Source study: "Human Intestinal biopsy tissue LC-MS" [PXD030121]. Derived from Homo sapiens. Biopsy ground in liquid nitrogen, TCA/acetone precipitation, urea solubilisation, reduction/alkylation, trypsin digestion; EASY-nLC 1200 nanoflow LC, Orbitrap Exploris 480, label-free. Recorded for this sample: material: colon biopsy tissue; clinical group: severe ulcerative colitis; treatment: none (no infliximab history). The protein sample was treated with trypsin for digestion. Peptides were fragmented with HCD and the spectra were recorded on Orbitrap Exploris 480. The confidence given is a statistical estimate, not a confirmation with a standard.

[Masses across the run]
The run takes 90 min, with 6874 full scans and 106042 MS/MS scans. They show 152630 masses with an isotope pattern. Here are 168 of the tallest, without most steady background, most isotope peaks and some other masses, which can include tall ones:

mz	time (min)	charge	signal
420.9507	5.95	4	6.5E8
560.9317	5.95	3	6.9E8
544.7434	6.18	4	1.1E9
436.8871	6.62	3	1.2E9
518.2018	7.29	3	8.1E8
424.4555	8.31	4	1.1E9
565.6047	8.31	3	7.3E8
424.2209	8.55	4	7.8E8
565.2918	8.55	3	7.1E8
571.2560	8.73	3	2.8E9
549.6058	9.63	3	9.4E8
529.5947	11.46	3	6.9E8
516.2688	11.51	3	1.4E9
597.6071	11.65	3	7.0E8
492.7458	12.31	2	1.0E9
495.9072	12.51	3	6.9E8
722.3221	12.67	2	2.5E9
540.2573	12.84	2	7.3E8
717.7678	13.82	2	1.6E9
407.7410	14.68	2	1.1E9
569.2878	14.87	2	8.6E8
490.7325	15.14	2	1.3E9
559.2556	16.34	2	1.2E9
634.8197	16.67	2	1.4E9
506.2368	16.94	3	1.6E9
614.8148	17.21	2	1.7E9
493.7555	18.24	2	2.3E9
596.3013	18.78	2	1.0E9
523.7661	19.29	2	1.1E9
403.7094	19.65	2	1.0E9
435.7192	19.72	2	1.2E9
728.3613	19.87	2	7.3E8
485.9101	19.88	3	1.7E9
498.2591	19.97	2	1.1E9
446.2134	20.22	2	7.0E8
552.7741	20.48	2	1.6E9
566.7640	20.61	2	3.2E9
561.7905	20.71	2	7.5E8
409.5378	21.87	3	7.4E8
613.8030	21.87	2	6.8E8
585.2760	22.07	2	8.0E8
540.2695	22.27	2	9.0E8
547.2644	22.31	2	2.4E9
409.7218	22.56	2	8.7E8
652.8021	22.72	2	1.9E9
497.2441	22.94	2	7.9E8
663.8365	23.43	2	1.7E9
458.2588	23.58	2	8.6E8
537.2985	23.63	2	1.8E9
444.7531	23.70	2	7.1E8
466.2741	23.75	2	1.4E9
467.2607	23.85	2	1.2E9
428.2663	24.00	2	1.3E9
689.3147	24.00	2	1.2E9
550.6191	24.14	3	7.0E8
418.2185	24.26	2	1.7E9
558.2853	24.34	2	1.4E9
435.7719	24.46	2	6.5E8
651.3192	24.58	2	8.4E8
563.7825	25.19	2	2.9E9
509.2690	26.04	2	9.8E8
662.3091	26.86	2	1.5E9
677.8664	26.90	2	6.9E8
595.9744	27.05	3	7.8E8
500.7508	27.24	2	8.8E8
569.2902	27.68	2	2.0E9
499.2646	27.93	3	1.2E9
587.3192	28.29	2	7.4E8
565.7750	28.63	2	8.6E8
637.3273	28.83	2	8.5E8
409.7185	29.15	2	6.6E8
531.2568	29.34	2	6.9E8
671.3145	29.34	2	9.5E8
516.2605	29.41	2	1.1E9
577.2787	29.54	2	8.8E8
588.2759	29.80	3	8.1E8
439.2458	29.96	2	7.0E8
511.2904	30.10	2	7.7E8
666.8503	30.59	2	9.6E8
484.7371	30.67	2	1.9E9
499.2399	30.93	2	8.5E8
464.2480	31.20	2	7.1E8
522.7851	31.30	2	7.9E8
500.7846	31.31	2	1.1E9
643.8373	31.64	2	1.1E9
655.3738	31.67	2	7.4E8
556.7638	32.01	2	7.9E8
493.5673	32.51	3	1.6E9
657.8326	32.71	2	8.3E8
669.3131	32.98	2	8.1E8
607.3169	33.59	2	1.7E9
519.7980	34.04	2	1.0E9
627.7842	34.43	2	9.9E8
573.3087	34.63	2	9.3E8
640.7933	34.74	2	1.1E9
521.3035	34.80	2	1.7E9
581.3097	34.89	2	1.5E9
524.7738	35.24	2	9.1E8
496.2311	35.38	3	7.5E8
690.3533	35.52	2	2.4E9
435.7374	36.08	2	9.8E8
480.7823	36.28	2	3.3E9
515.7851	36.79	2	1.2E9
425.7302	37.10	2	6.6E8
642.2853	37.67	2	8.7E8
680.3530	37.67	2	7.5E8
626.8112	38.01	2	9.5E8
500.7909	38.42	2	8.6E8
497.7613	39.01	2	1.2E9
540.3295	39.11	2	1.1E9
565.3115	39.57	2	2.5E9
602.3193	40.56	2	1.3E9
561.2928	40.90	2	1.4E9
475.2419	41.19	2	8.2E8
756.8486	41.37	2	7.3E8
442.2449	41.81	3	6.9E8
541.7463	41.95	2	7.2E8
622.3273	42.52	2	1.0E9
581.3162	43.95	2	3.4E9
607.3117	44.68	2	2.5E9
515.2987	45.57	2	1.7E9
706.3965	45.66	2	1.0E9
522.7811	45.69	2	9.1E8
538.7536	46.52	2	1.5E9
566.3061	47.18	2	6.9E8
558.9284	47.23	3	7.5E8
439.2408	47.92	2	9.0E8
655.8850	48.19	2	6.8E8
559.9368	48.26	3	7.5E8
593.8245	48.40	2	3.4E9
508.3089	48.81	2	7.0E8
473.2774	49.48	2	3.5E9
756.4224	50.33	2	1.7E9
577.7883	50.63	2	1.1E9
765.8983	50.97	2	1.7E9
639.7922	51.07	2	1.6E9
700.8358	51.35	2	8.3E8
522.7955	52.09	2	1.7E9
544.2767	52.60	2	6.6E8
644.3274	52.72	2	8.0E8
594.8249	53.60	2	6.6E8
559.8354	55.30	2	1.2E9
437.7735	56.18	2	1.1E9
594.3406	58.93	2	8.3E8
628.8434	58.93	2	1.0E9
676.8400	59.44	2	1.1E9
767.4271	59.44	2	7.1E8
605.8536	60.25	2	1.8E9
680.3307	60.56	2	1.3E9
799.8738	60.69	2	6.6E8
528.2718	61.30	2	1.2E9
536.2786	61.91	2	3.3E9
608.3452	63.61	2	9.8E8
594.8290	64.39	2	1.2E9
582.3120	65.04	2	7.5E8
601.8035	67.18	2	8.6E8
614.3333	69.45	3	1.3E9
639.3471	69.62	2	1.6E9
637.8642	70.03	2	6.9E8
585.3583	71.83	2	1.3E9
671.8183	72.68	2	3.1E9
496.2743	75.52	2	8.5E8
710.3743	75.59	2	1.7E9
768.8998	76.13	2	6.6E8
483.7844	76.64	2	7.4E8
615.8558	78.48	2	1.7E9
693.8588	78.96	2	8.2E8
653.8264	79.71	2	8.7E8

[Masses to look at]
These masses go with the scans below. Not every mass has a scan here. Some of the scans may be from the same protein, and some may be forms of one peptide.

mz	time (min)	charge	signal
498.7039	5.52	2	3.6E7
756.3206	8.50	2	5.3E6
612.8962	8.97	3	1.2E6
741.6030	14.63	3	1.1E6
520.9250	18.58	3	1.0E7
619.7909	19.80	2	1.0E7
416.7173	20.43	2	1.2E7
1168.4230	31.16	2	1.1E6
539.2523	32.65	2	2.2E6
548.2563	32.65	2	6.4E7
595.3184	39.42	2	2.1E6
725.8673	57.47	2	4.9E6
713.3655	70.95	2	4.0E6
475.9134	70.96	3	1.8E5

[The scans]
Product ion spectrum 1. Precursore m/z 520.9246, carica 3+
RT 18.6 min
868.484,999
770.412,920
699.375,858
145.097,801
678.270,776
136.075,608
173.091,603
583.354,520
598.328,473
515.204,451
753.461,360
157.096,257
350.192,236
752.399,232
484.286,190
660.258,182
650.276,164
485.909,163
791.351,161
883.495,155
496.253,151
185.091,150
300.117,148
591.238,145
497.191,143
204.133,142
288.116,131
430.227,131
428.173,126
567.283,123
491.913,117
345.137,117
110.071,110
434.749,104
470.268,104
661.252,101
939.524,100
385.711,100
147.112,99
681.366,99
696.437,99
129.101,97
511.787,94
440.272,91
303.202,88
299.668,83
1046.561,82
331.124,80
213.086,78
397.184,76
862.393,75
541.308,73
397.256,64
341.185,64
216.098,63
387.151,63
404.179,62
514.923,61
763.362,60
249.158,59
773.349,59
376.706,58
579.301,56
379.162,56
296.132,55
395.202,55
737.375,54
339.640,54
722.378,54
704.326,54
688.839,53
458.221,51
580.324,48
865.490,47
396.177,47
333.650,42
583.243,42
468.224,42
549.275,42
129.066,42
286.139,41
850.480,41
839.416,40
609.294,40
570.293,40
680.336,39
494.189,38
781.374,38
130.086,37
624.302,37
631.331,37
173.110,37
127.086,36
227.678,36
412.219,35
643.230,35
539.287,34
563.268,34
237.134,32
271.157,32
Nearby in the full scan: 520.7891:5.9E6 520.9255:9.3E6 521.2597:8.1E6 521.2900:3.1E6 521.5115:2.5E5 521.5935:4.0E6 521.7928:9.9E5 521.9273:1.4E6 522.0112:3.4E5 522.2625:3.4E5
Ranking:
#1 SPDSQYLATGTHVGK (confident)
Protein: Superkiller complex protein 8 (SKIC8, Q9GZS3)
Peak assignments: 770.41 y8, 699.38 y7, 145.10 internal AT-CO, 678.27 b6, 136.08 imm. Y, 173.09 internal AT, 598.33 y6, 515.20 b5, 157.10 a2, 350.19 y7²⁺, 752.40 y8-H2O, 660.26 b6-H2O, 650.28 a6, 791.35 b7, 883.50 y9, 185.09 b2, 300.12 b3, 591.24 internal PDSQY, 497.19 b5-H2O, 204.13 y2, 428.17 internal PDSQ, 491.91 y14³⁺, 110.07 imm. H, 661.25 b6-NH3, 385.71 y8²⁺, 147.11 y1, 681.37 y7-H2O, 129.10 y1-H2O, 303.20 y3, 299.67 y6²⁺, 1046.56 y10, 331.12 internal DSQ, 213.09 internal PD, 397.18 internal TGTH, 862.39 b8, 541.31 y5, 341.19 y7-H2O²⁺, 216.10 internal SQ, 387.15 b4, 514.92 precursor-H2O³⁺, 763.36 a7, 773.35 b7-H2O, 376.71 y8-H2O²⁺, 579.30 y11-NH3²⁺, 379.16 internal SQY, 296.13 internal GTH, 395.20 internal GTHV, 737.38 y14²⁺, 704.33 internal PDSQYL, 688.84 y13²⁺, 580.32 y6-H2O, 865.49 y9-H2O, 680.34 y13-NH3²⁺, 494.19 internal DSQY, 130.09 y1-NH3, 631.33 y12²⁺, 237.13 internal HV, 271.16 y5²⁺

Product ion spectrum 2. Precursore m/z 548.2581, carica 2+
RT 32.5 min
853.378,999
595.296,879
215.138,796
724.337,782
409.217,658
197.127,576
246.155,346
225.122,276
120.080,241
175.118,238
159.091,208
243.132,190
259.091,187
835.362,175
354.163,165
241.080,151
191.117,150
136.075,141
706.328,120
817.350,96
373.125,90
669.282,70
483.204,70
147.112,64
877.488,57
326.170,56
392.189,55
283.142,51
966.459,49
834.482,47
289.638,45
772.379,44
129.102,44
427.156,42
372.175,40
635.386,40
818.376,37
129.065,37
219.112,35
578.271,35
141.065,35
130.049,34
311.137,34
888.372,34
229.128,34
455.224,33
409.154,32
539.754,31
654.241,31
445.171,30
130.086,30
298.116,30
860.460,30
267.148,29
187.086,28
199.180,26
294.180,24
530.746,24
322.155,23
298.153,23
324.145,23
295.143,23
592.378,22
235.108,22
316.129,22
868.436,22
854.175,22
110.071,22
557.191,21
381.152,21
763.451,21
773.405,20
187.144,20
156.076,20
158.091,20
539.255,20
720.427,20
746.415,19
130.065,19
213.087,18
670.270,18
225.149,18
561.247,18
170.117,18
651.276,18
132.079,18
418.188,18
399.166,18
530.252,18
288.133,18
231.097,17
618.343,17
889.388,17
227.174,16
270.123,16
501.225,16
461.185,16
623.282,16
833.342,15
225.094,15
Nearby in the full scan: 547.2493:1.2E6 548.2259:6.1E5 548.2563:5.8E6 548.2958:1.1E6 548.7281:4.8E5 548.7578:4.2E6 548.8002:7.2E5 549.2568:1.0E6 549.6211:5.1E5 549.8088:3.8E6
Ranking:
#1 ELEEWYAR (confident)
Protein: Clathrin light chain A (CLTA, P09496)
Peak assignments: 853.38 y6, 595.30 y4, 215.14 a2, 724.34 y5, 409.22 y3, 246.16 y2, 225.12 b2-H2O, 175.12 y1, 159.09 imm. W, 243.13 b2, 259.09 internal EE, 835.36 y6-H2O, 354.16 b3-H2O, 241.08 internal EE-H2O, 136.08 imm. Y, 706.33 y5-H2O, 669.28 b5-H2O, 483.20 b4-H2O, 392.19 y3-NH3, 966.46 y7, 289.64 y4-NH3²⁺, 427.16 internal EEW-H2O, 372.18 b3, 578.27 y4-NH3, 229.13 y2-NH3, 445.17 internal EEW, 298.12 internal EW-H2O, 298.15 y4²⁺, 235.11 internal YA, 316.13 internal EW, 158.09 y1-NH3, 539.26 precursor-H2O²⁺, 418.19 y6-H2O²⁺, 288.13 internal EW-CO, 231.10 internal EE-CO

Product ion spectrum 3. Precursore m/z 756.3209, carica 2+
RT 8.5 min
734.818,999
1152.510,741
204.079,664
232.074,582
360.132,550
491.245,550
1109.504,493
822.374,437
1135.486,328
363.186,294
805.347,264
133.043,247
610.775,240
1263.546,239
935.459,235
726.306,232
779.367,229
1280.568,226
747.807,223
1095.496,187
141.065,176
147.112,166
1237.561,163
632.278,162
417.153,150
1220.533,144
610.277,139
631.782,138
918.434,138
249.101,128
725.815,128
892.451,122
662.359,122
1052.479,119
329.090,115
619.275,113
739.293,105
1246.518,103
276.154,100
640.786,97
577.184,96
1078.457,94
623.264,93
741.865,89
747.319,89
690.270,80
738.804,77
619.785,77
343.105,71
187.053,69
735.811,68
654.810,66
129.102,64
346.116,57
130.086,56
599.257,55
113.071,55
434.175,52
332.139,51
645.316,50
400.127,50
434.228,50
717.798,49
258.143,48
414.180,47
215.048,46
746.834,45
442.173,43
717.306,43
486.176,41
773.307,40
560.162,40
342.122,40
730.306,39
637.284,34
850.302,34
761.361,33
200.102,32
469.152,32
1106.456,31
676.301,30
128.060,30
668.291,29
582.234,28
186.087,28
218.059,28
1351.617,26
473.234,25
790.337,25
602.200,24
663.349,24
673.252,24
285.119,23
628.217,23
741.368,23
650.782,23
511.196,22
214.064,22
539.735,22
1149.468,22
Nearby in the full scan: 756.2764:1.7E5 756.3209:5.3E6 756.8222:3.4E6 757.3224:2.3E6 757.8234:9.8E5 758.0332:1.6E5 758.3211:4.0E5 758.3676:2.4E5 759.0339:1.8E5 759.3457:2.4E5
Ranking:
#1 C[Carbamidomethyl]AQGC[Carbamidomethyl]IC[Carbamidomethyl]K[Carbamyl]GASEK (probable)
Protein: Metallothionein-1G (MT1G, P13640) (or a close relative)
Peak assignments: 1152.51 y10, 204.08 a2, 232.07 b2, 360.13 b3, 491.25 y5, 822.37 y7, 1135.49 y10-NH3, 363.19 y3, 805.35 y7-NH3, 133.04 a1, 1263.55 y11-NH3, 935.46 y8, 1280.57 y11, 747.81 precursor-NH3²⁺, 1095.50 y9, 147.11 y1, 632.28 y11-NH3²⁺, 417.15 b4, 631.78 y11-H2O²⁺, 918.43 y8-NH3, 276.15 y2, 640.79 y11²⁺, 577.18 b5, 1078.46 y9-NH3, 747.32 precursor-H2O²⁺, 690.27 b6, 343.11 b3-NH3, 129.10 y1-H2O, 346.12 internal QGC[Carbamidomethyl], 130.09 y1-NH3, 332.14 a3, 645.32 y6-NH3, 400.13 b4-NH3, 434.23 y4, 258.14 y2-H2O, 560.16 b5-NH3, 342.12 b3-H2O, 850.30 b7, 200.10 internal AQ, 676.30 y12²⁺, 186.09 internal QG, 218.06 internal GC[Carbamidomethyl], 1351.62 y12, 473.23 y5-H2O, 214.06 b2-H2O, 539.74 y9-NH3²⁺, 1149.47 b10

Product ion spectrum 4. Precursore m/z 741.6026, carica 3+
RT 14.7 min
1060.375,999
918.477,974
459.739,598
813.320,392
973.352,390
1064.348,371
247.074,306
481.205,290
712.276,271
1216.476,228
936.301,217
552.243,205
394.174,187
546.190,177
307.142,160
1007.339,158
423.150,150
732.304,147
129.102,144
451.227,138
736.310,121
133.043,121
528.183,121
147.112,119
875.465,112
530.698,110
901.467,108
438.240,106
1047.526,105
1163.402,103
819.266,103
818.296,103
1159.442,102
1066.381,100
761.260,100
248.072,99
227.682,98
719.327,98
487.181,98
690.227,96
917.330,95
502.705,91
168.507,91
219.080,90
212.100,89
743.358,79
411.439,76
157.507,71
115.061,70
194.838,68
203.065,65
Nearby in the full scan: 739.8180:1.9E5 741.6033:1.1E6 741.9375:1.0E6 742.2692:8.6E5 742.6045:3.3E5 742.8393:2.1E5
Ranking:
#1 MDPNC[Carbamidomethyl]SC[Carbamidomethyl]AAGVSC[Carbamidomethyl]TC[Carbamidomethyl]ASSC[Carbamidomethyl]K (confident)
Protein: a variant or close relative of Metallothionein-1G (MT1G, P13640)
Peak assignments: 1060.38 y9, 813.32 y7, 973.35 y8, 1064.35 b10, 247.07 b2, 481.21 y4, 712.28 y6, 1216.48 y11, 936.30 b8, 552.24 y5, 394.17 y3, 307.14 y2, 1007.34 b9, 129.10 y1-H2O, 133.04 imm. C(cam), 147.11 y1, 530.70 y9²⁺, 1159.44 y10, 248.07 internal C[Carbamidomethyl]S, 487.18 y8²⁺, 690.23 internal PNC[Carbamidomethyl]SC[Carbamidomethyl]A, 219.08 a2

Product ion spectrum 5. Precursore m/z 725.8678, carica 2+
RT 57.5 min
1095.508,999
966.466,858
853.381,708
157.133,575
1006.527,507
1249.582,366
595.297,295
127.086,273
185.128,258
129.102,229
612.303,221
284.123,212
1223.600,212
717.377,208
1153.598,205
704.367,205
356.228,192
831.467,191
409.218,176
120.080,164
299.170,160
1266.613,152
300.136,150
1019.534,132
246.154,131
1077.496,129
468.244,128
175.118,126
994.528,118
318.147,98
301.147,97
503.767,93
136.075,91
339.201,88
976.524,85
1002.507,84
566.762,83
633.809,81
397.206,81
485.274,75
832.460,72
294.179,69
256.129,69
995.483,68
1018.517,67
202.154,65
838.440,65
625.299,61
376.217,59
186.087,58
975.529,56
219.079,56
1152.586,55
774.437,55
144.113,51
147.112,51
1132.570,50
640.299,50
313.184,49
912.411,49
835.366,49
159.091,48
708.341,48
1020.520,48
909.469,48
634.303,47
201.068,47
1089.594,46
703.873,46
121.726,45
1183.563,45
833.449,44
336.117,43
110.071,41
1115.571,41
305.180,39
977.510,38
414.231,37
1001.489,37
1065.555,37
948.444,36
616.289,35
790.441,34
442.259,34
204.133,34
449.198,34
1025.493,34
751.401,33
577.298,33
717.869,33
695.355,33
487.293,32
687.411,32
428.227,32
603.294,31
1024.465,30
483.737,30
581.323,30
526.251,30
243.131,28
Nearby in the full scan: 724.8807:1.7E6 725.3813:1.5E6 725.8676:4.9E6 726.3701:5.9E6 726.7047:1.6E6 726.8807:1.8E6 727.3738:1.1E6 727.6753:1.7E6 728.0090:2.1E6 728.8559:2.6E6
Against scan 2, this peptide measures about 355.22 Da heavier. Shared peaks include that scan's y1, y2, y3, y4, y6 and y7.
Ranking:
#1 AIK[Carbamyl]ELEEWYAR (probable)
Protein: Clathrin light chain A (CLTA, P09496)
Peak assignments: 1095.51 y8, 966.47 y7, 853.38 y6, 157.13 a2, 1249.58 y9-NH3, 595.30 y4, 185.13 b2, 356.23 b3, 409.22 y3, 1266.61 y9, 246.15 y2, 1077.50 y8-H2O, 468.24 b4-NH3, 175.12 y1, 136.08 imm. Y, 339.20 b3-NH3, 633.81 y9²⁺, 485.27 b4, 625.30 y9-NH3²⁺, 835.37 y6-H2O, 159.09 imm. W, 414.23 internal IK[Carbamyl]E, 1025.49 b8-NH3, 603.29 b9²⁺, 483.74 y7²⁺, 581.32 b5-NH3, 243.13 internal EL

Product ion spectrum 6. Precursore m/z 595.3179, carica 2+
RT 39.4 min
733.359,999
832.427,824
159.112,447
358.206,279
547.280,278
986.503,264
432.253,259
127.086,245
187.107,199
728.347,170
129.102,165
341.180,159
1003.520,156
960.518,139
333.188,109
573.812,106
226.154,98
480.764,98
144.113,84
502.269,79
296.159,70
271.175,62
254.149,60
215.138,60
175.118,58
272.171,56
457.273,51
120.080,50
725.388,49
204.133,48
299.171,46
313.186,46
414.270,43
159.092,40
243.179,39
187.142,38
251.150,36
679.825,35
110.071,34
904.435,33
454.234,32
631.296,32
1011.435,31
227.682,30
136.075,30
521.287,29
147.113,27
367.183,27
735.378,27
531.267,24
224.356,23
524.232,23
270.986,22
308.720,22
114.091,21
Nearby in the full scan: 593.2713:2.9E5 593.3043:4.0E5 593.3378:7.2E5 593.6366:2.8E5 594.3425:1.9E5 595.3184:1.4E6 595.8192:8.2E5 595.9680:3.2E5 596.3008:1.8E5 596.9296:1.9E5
Ranking:
#1 SVK[Carbamyl]VWDVGTR (probable)
Protein: Superkiller complex protein 8 (SKIC8, Q9GZS3)
Peak assignments: 733.36 y6, 832.43 y7, 159.11 a2, 358.21 b3, 547.28 y5, 986.50 y8-NH3, 432.25 y4, 187.11 b2, 341.18 b3-NH3, 1003.52 y8, 333.19 y3, 502.27 y8²⁺, 271.18 internal VK[Carbamyl], 175.12 y1, 457.27 b4, 159.09 imm. W, 243.18 internal VK[Carbamyl]-CO, 367.18 y6²⁺

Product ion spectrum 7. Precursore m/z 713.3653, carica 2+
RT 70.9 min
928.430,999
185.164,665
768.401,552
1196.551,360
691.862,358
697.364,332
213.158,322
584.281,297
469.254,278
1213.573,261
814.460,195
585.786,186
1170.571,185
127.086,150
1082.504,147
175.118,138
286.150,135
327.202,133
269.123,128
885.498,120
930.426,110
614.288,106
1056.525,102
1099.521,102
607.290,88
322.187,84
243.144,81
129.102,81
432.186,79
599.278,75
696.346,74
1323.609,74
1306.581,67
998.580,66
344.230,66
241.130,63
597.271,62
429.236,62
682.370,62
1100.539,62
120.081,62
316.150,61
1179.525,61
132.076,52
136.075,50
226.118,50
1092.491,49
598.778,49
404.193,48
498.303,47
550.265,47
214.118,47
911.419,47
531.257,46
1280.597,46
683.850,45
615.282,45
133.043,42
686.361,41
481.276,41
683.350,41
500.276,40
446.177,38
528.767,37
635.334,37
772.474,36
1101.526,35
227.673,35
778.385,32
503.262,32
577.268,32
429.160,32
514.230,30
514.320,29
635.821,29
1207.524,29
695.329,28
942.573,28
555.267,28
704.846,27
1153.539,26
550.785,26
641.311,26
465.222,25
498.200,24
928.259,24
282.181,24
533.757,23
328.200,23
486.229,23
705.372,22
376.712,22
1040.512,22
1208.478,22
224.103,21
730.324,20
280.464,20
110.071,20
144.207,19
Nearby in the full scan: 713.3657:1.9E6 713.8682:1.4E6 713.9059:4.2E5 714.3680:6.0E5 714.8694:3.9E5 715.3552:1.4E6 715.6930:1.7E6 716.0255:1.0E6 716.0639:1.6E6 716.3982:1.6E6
Ranking:
#1 LVNK[Carbamyl]C[Carbamidomethyl]ALDFFR (probable)
Protein: NADH dehydrogenase [ubiquinone] 1 alpha subcomplex subunit 8 (NDUFA8, P51970)
Peak assignments: 928.43 y7, 185.16 a2, 768.40 y6, 1196.55 y9-NH3, 697.36 y5, 213.16 b2, 584.28 y4, 469.25 y3, 1213.57 y9, 1082.50 y8-NH3, 175.12 y1, 286.15 internal NK[Carbamyl], 327.20 b3, 1099.52 y8, 607.29 y9²⁺, 322.19 y2, 120.08 imm. F, 598.78 y9-NH3²⁺, 498.30 b4, 550.27 y8²⁺, 214.12 internal VN, 133.04 imm. C(cam), 481.28 b4-NH3, 446.18 internal NK[Carbamyl]C[Carbamidomethyl], 704.85 precursor-NH3²⁺, 641.31 b5-NH3

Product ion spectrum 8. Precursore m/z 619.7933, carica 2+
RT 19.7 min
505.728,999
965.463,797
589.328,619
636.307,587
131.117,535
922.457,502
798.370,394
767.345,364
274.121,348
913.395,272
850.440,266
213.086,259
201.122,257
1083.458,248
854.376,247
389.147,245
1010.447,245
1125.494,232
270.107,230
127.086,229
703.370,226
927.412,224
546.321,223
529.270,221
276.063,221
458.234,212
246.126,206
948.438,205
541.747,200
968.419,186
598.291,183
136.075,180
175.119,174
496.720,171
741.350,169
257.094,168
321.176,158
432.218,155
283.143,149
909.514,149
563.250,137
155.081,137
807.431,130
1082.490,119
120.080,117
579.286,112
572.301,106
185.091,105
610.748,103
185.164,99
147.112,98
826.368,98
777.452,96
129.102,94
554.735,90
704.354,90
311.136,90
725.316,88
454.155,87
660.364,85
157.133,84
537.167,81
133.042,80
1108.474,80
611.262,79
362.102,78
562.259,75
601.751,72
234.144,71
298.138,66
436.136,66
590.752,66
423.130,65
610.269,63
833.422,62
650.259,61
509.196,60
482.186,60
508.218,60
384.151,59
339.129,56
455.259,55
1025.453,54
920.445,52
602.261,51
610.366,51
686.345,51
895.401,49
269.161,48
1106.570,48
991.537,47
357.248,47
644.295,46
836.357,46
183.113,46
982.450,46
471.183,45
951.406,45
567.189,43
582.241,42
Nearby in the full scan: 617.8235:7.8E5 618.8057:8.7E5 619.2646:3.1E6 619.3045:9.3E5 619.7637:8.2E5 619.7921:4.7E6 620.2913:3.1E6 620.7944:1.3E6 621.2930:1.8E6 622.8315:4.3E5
Ranking:
#1 LC[Carbamidomethyl]DFNPK[Carbamyl]SSK (probable)
Protein: Clathrin light chain A (CLTA, P09496) (or a close relative)
Peak assignments: 965.46 y8, 589.33 y5, 274.12 b2, 850.44 y7, 389.15 b3, 1125.49 y9, 703.37 y6, 246.13 a2, 948.44 y8-NH3, 321.18 y3, 563.25 y9²⁺, 120.08 imm. F, 572.30 y5-NH3, 147.11 y1, 129.10 y1-H2O, 554.74 y9-NH3²⁺, 133.04 imm. C(cam), 1108.47 y9-NH3, 234.14 y2, 423.13 internal C[Carbamidomethyl]DF, 650.26 b5, 686.35 y6-NH3

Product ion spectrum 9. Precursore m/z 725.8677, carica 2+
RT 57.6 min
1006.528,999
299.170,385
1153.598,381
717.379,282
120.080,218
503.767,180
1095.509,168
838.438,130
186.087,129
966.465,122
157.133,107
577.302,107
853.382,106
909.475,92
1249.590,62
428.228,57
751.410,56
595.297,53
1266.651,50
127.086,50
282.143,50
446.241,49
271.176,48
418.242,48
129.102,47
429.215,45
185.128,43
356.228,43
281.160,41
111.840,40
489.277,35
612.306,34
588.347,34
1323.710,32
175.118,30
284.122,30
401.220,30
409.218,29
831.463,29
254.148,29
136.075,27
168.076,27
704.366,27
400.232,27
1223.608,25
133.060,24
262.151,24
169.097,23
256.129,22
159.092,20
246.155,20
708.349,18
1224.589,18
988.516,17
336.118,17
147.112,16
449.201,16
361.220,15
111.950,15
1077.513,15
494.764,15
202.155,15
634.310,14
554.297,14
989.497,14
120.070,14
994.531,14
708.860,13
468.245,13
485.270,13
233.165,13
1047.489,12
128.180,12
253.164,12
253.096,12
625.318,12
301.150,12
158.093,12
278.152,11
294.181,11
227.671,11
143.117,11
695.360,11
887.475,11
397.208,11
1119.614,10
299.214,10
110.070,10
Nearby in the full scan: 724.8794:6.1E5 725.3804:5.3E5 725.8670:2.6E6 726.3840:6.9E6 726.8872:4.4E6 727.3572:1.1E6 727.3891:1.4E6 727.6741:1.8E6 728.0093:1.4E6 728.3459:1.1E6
Same precursor as scan 5 and at about the same time. The peaks in common include that scan's b4, y1, y2, y3, y4, y6, y7 and y8.
Ranking:
#1 AIK[Carbamyl]ELEEWYAR (likely)
#2 [Carbamyl]-AIKELEEWYAR (unlikely)
Protein: Clathrin light chain A (CLTA, P09496)
Peak assignments under the best match: 1095.51 y8, 966.47 y7, 157.13 a2, 853.38 y6, 1249.59 y9-NH3, 595.30 y4, 185.13 b2, 356.23 b3, 175.12 y1, 409.22 y3, 136.08 imm. Y, 159.09 imm. W, 246.16 y2, 468.25 b4-NH3, 485.27 b4, 158.09 y1-NH3

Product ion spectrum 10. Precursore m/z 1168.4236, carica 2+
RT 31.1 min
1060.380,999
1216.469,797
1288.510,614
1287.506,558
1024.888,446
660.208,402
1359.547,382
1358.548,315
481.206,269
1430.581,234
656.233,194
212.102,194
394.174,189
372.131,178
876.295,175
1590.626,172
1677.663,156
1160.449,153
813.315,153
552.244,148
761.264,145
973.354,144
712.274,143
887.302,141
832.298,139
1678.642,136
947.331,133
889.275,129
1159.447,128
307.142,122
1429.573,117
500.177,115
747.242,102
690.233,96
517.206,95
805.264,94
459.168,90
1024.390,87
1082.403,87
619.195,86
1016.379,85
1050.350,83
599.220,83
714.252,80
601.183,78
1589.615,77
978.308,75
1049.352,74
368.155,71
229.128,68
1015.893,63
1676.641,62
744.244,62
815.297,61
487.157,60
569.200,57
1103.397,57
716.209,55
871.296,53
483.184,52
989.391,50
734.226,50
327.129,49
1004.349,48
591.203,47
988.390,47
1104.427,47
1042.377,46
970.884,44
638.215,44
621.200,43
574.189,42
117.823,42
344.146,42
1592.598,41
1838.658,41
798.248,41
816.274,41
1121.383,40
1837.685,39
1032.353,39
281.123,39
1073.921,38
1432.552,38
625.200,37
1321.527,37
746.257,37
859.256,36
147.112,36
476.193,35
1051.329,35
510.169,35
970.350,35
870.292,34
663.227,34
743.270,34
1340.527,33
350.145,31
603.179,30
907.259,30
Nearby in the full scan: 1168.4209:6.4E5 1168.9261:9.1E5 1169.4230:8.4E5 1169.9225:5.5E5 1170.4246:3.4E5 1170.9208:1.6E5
Ranking:
#1 [Acetyl]-MDPNC[Carbamidomethyl]SC[Carbamidomethyl]AAAGVSC[Carbamidomethyl]TC[Carbamidomethyl]ASSC[Carbamidomethyl]K (confident)
Protein: Metallothionein-1G (MT1G, P13640)
Peak assignments: 1060.38 y9, 1216.47 y11, 1288.51 y12+i, 1287.51 y12, 660.21 b5, 1359.55 y13+i, 1358.55 y13, 481.21 y4, 212.10 internal PN, 394.17 y3, 372.13 internal PNC[Carbamidomethyl], 1160.45 y10+i, 813.32 y7, 552.24 y5, 973.35 y8, 712.27 y6, 1159.45 y10, 307.14 y2, 1429.57 y14, 500.18 b4, 747.24 b6, 690.23 internal PNC[Carbamidomethyl]SC[Carbamidomethyl]A, 1024.39 y19²⁺, 619.20 internal PNC[Carbamidomethyl]SC[Carbamidomethyl], 1050.35 b9+i, 1589.62 y15, 978.31 b8, 1049.35 b9, 1676.64 y16, 487.16 internal DPNC[Carbamidomethyl], 327.13 internal DPN, 1042.38 y9-H2O, 147.11 y1, 1340.53 y13-H2O, 907.26 b7

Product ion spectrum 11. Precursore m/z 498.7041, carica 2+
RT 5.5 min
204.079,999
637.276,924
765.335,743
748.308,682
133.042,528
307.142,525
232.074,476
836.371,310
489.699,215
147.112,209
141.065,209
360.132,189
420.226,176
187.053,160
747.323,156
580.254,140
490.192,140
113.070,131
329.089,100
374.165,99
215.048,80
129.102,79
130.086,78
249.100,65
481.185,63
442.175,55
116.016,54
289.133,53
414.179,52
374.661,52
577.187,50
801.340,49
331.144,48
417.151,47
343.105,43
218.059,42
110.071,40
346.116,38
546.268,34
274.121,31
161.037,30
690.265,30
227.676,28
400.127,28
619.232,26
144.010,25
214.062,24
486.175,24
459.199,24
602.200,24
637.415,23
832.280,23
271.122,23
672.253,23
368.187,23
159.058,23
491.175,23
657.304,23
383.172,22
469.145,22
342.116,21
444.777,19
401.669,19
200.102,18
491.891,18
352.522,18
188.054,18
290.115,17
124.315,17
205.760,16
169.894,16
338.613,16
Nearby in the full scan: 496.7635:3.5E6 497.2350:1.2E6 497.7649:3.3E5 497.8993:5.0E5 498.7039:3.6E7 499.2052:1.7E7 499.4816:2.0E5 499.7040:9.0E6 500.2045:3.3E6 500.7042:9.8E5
Compared with scan 3, this peptide measures about 515.23 Da lighter. The peaks in common include that scan's b2, b3, b4, b5, b6 and y1. Moved by the same mass: scan 3's y7 to 307.14 (y2 here), y8 to 420.23 (y3 here), y9 to 580.25 (y4 here), y10 to 637.28 (y5 here), y11 to 765.34 (y6 here).
Ranking:
#1 C[Carbamidomethyl]AQGC[Carbamidomethyl]IC[Carbamidomethyl]K (confident)
Protein: Metallothionein-1G (MT1G, P13640) (or a close relative)
Peak assignments: 204.08 a2, 637.28 y5, 765.34 y6, 748.31 y6-NH3, 133.04 a1, 307.14 y2, 232.07 b2, 836.37 y7, 489.70 precursor-H2O²⁺, 147.11 y1, 360.13 b3, 420.23 y3, 580.25 y4, 490.19 precursor-NH3²⁺, 129.10 y1-H2O, 130.09 y1-NH3, 289.13 y2-H2O, 374.66 y6-NH3²⁺, 577.19 b5, 331.14 internal GC[Carbamidomethyl]I, 417.15 b4, 343.11 b3-NH3, 218.06 internal GC[Carbamidomethyl], 346.12 internal QGC[Carbamidomethyl], 274.12 internal C[Carbamidomethyl]I, 690.27 b6, 400.13 b4-NH3, 214.06 b2-H2O, 459.20 internal QGC[Carbamidomethyl]I, 832.28 b7-H2O, 672.25 b6-H2O, 491.18 internal GC[Carbamidomethyl]IC[Carbamidomethyl], 383.17 y6²⁺, 200.10 internal AQ, 290.12 y2-NH3

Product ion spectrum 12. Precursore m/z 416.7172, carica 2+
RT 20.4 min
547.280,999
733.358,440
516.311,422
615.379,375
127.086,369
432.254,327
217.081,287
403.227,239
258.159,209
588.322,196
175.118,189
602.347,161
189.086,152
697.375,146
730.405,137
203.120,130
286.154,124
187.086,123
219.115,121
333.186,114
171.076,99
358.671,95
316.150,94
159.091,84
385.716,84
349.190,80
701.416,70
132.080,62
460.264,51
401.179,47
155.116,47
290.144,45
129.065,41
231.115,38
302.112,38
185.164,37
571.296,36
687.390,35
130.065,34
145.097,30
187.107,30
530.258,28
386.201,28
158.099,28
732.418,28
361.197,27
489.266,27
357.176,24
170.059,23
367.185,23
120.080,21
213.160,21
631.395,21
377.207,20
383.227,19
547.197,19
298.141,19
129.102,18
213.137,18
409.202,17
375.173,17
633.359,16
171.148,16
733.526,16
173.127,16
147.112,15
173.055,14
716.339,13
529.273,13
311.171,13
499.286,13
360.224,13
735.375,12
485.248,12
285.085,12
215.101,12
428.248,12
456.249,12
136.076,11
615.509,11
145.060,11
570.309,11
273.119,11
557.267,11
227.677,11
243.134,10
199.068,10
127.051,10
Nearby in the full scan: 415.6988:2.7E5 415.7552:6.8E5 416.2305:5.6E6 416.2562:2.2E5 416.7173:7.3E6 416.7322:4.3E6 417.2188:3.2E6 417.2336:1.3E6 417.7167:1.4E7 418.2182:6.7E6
Against scan 6, the neutral mass is about 357.20 Da lighter. The peaks in common include scan 6's y1, y3, y4, y5, y6 and y6²⁺.
Ranking:
#1 VWDVGTR (confident)
Protein: Superkiller complex protein 8 (SKIC8, Q9GZS3)
Peak assignments: 547.28 y5, 733.36 y6, 432.25 y4, 258.16 a2, 175.12 y1, 286.15 b2, 333.19 y3, 358.67 y6-NH3²⁺, 159.09 imm. W, 401.18 b3, 530.26 y5-NH3, 367.19 y6²⁺, 529.27 y5-H2O, 557.27 b5
Further peaks fit a co-eluting peptide: TDVILDR [z=2] - 217.08 b2, 290.14 y2, 316.15 b3, 403.23 y3, 516.31 y4, 615.38 y5, 730.41 y6

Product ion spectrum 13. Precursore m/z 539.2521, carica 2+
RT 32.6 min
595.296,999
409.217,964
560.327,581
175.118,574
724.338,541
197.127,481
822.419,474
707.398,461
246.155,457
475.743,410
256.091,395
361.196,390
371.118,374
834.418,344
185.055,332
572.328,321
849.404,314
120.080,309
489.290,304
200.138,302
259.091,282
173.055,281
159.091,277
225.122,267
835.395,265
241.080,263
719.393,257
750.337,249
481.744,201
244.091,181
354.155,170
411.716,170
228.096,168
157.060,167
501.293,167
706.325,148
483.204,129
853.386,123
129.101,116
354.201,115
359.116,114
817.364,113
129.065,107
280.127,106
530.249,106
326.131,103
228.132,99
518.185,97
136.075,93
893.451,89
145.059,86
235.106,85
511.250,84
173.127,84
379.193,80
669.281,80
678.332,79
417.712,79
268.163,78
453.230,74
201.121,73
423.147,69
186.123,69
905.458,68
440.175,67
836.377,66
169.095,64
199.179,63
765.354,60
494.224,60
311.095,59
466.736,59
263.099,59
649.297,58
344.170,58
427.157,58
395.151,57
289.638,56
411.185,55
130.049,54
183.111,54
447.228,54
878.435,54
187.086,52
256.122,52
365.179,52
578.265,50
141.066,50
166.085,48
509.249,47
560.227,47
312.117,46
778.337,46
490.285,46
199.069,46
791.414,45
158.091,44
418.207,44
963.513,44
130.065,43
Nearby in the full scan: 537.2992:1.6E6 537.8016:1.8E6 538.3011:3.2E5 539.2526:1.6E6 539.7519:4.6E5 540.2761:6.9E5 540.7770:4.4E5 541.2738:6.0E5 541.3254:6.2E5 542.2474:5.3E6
Against scan 2, the neutral mass is about 18.01 Da lighter. The peaks in common include scan 2's y1, y2, y3, y4, y5 and y6. Moved by the same mass: scan 2's b2 to 225.12.
Ranking:
#1 [Glu->pyro-Glu]-ELEEWYAR (likely)
Protein: Clathrin light chain A (CLTA, P09496), if the peptide is right
Peak assignments: 595.30 y4, 409.22 y3, 175.12 y1, 724.34 y5, 197.13 a2, 246.16 y2, 159.09 imm. W, 225.12 b2, 354.16 y5-NH3²⁺, 706.33 y5-H2O, 483.20 b4, 853.39 y6, 530.25 precursor-H2O²⁺, 136.08 imm. Y, 669.28 b5, 289.64 y4-NH3²⁺, 578.27 y4-NH3, 158.09 y1-NH3

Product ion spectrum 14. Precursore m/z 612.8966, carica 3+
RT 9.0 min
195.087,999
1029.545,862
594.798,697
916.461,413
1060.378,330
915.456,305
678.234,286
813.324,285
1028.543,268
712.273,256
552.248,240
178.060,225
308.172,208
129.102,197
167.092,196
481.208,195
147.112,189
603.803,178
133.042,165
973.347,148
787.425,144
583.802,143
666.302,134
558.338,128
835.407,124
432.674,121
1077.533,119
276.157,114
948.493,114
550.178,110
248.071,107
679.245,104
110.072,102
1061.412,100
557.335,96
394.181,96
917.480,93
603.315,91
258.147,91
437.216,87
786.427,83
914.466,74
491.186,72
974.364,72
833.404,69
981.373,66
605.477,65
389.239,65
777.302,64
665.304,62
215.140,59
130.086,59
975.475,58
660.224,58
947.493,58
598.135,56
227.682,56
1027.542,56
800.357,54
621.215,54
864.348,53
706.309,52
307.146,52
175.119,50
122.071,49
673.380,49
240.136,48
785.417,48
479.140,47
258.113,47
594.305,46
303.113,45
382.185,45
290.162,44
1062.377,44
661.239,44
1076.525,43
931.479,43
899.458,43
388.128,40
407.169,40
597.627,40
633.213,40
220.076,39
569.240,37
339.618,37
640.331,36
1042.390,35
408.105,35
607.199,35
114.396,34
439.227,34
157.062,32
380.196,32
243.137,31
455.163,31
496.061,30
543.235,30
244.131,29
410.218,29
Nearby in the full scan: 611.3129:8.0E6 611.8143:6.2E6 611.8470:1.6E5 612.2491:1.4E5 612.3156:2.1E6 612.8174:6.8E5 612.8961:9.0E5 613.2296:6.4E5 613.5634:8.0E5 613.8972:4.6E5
Compared with scan 10, the neutral mass is about 499.16 Da lighter. Recurring here: that scan's y2, y3, y4, y5, y6, y7, y8 and y9. Shifted by that mass: that scan's b6 to 248.07 (b2 here), b7 to 408.11 (b3 here), b8 to 479.14 (b4 here), b9 to 550.18 (b5 here).
Ranking:
#1 C[Carbamidomethyl]SC[Carbamidomethyl]AAAGVSC[Carbamidomethyl]TC[Carbamidomethyl]ASSC[Carbamidomethyl]K (confident)
Protein: Metallothionein-1G (MT1G, P13640)
Peak assignments: 1060.38 y9, 678.23 b7, 813.32 y7, 712.27 y6, 552.25 y5, 129.10 y1-H2O, 481.21 y4, 147.11 y1, 133.04 a1, 973.35 y8, 550.18 b5, 248.07 b2, 394.18 y3, 777.30 b8, 130.09 y1-NH3, 660.22 b7-H2O, 621.22 b6, 864.35 b9, 307.15 y2, 479.14 b4, 303.11 internal C[Carbamidomethyl]AA, 407.17 y7²⁺, 220.08 a2, 1042.39 y9-H2O, 408.11 b3, 244.13 internal GVS

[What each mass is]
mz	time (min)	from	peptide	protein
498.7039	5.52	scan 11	C[Carbamidomethyl]AQGC[Carbamidomethyl]IC[Carbamidomethyl]K	MT1G (or a close relative)
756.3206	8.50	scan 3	C[Carbamidomethyl]AQGC[Carbamidomethyl]IC[Carbamidomethyl]K[Carbamyl]GASEK	MT1G (or a close relative)
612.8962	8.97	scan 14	C[Carbamidomethyl]SC[Carbamidomethyl]AAAGVSC[Carbamidomethyl]TC[Carbamidomethyl]ASSC[Carbamidomethyl]K	MT1G
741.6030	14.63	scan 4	MDPNC[Carbamidomethyl]SC[Carbamidomethyl]AAGVSC[Carbamidomethyl]TC[Carbamidomethyl]ASSC[Carbamidomethyl]K	a variant or close relative of MT1G
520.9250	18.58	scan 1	SPDSQYLATGTHVGK	SKIC8
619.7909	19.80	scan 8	LC[Carbamidomethyl]DFNPK[Carbamyl]SSK	CLTA (or a close relative)
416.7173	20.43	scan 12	VWDVGTR	SKIC8
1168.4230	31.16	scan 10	[Acetyl]-MDPNC[Carbamidomethyl]SC[Carbamidomethyl]AAAGVSC[Carbamidomethyl]TC[Carbamidomethyl]ASSC[Carbamidomethyl]K	MT1G
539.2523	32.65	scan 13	[Glu->pyro-Glu]-ELEEWYAR (uncertain)	CLTA, if the peptide is right
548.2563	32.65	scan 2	ELEEWYAR	CLTA
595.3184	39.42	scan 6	SVK[Carbamyl]VWDVGTR	SKIC8
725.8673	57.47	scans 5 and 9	AIK[Carbamyl]ELEEWYAR	CLTA
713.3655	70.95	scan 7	LVNK[Carbamyl]C[Carbamidomethyl]ALDFFR	NDUFA8
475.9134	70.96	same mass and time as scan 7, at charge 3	LVNK[Carbamyl]C[Carbamidomethyl]ALDFFR	NDUFA8

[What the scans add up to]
- Scans 1, 6 and 12: 3 peptides of Superkiller complex protein 8 (SKIC8, Q9GZS3). These scans cover residues 115-129 and 255-264 of its 305 residues.
- Scans 2, 5, 8 and 9: 3 peptides of Clathrin light chain A (CLTA, P09496). These scans cover residues 139-149 and 217-226 of its 248 residues. 1 of the peptides could also come from a close relative. Scan 13 may belong here too.
- Scans 3, 4, 10, 11 and 14: 5 peptides of Metallothionein-1G (MT1G, P13640) or of its close relatives.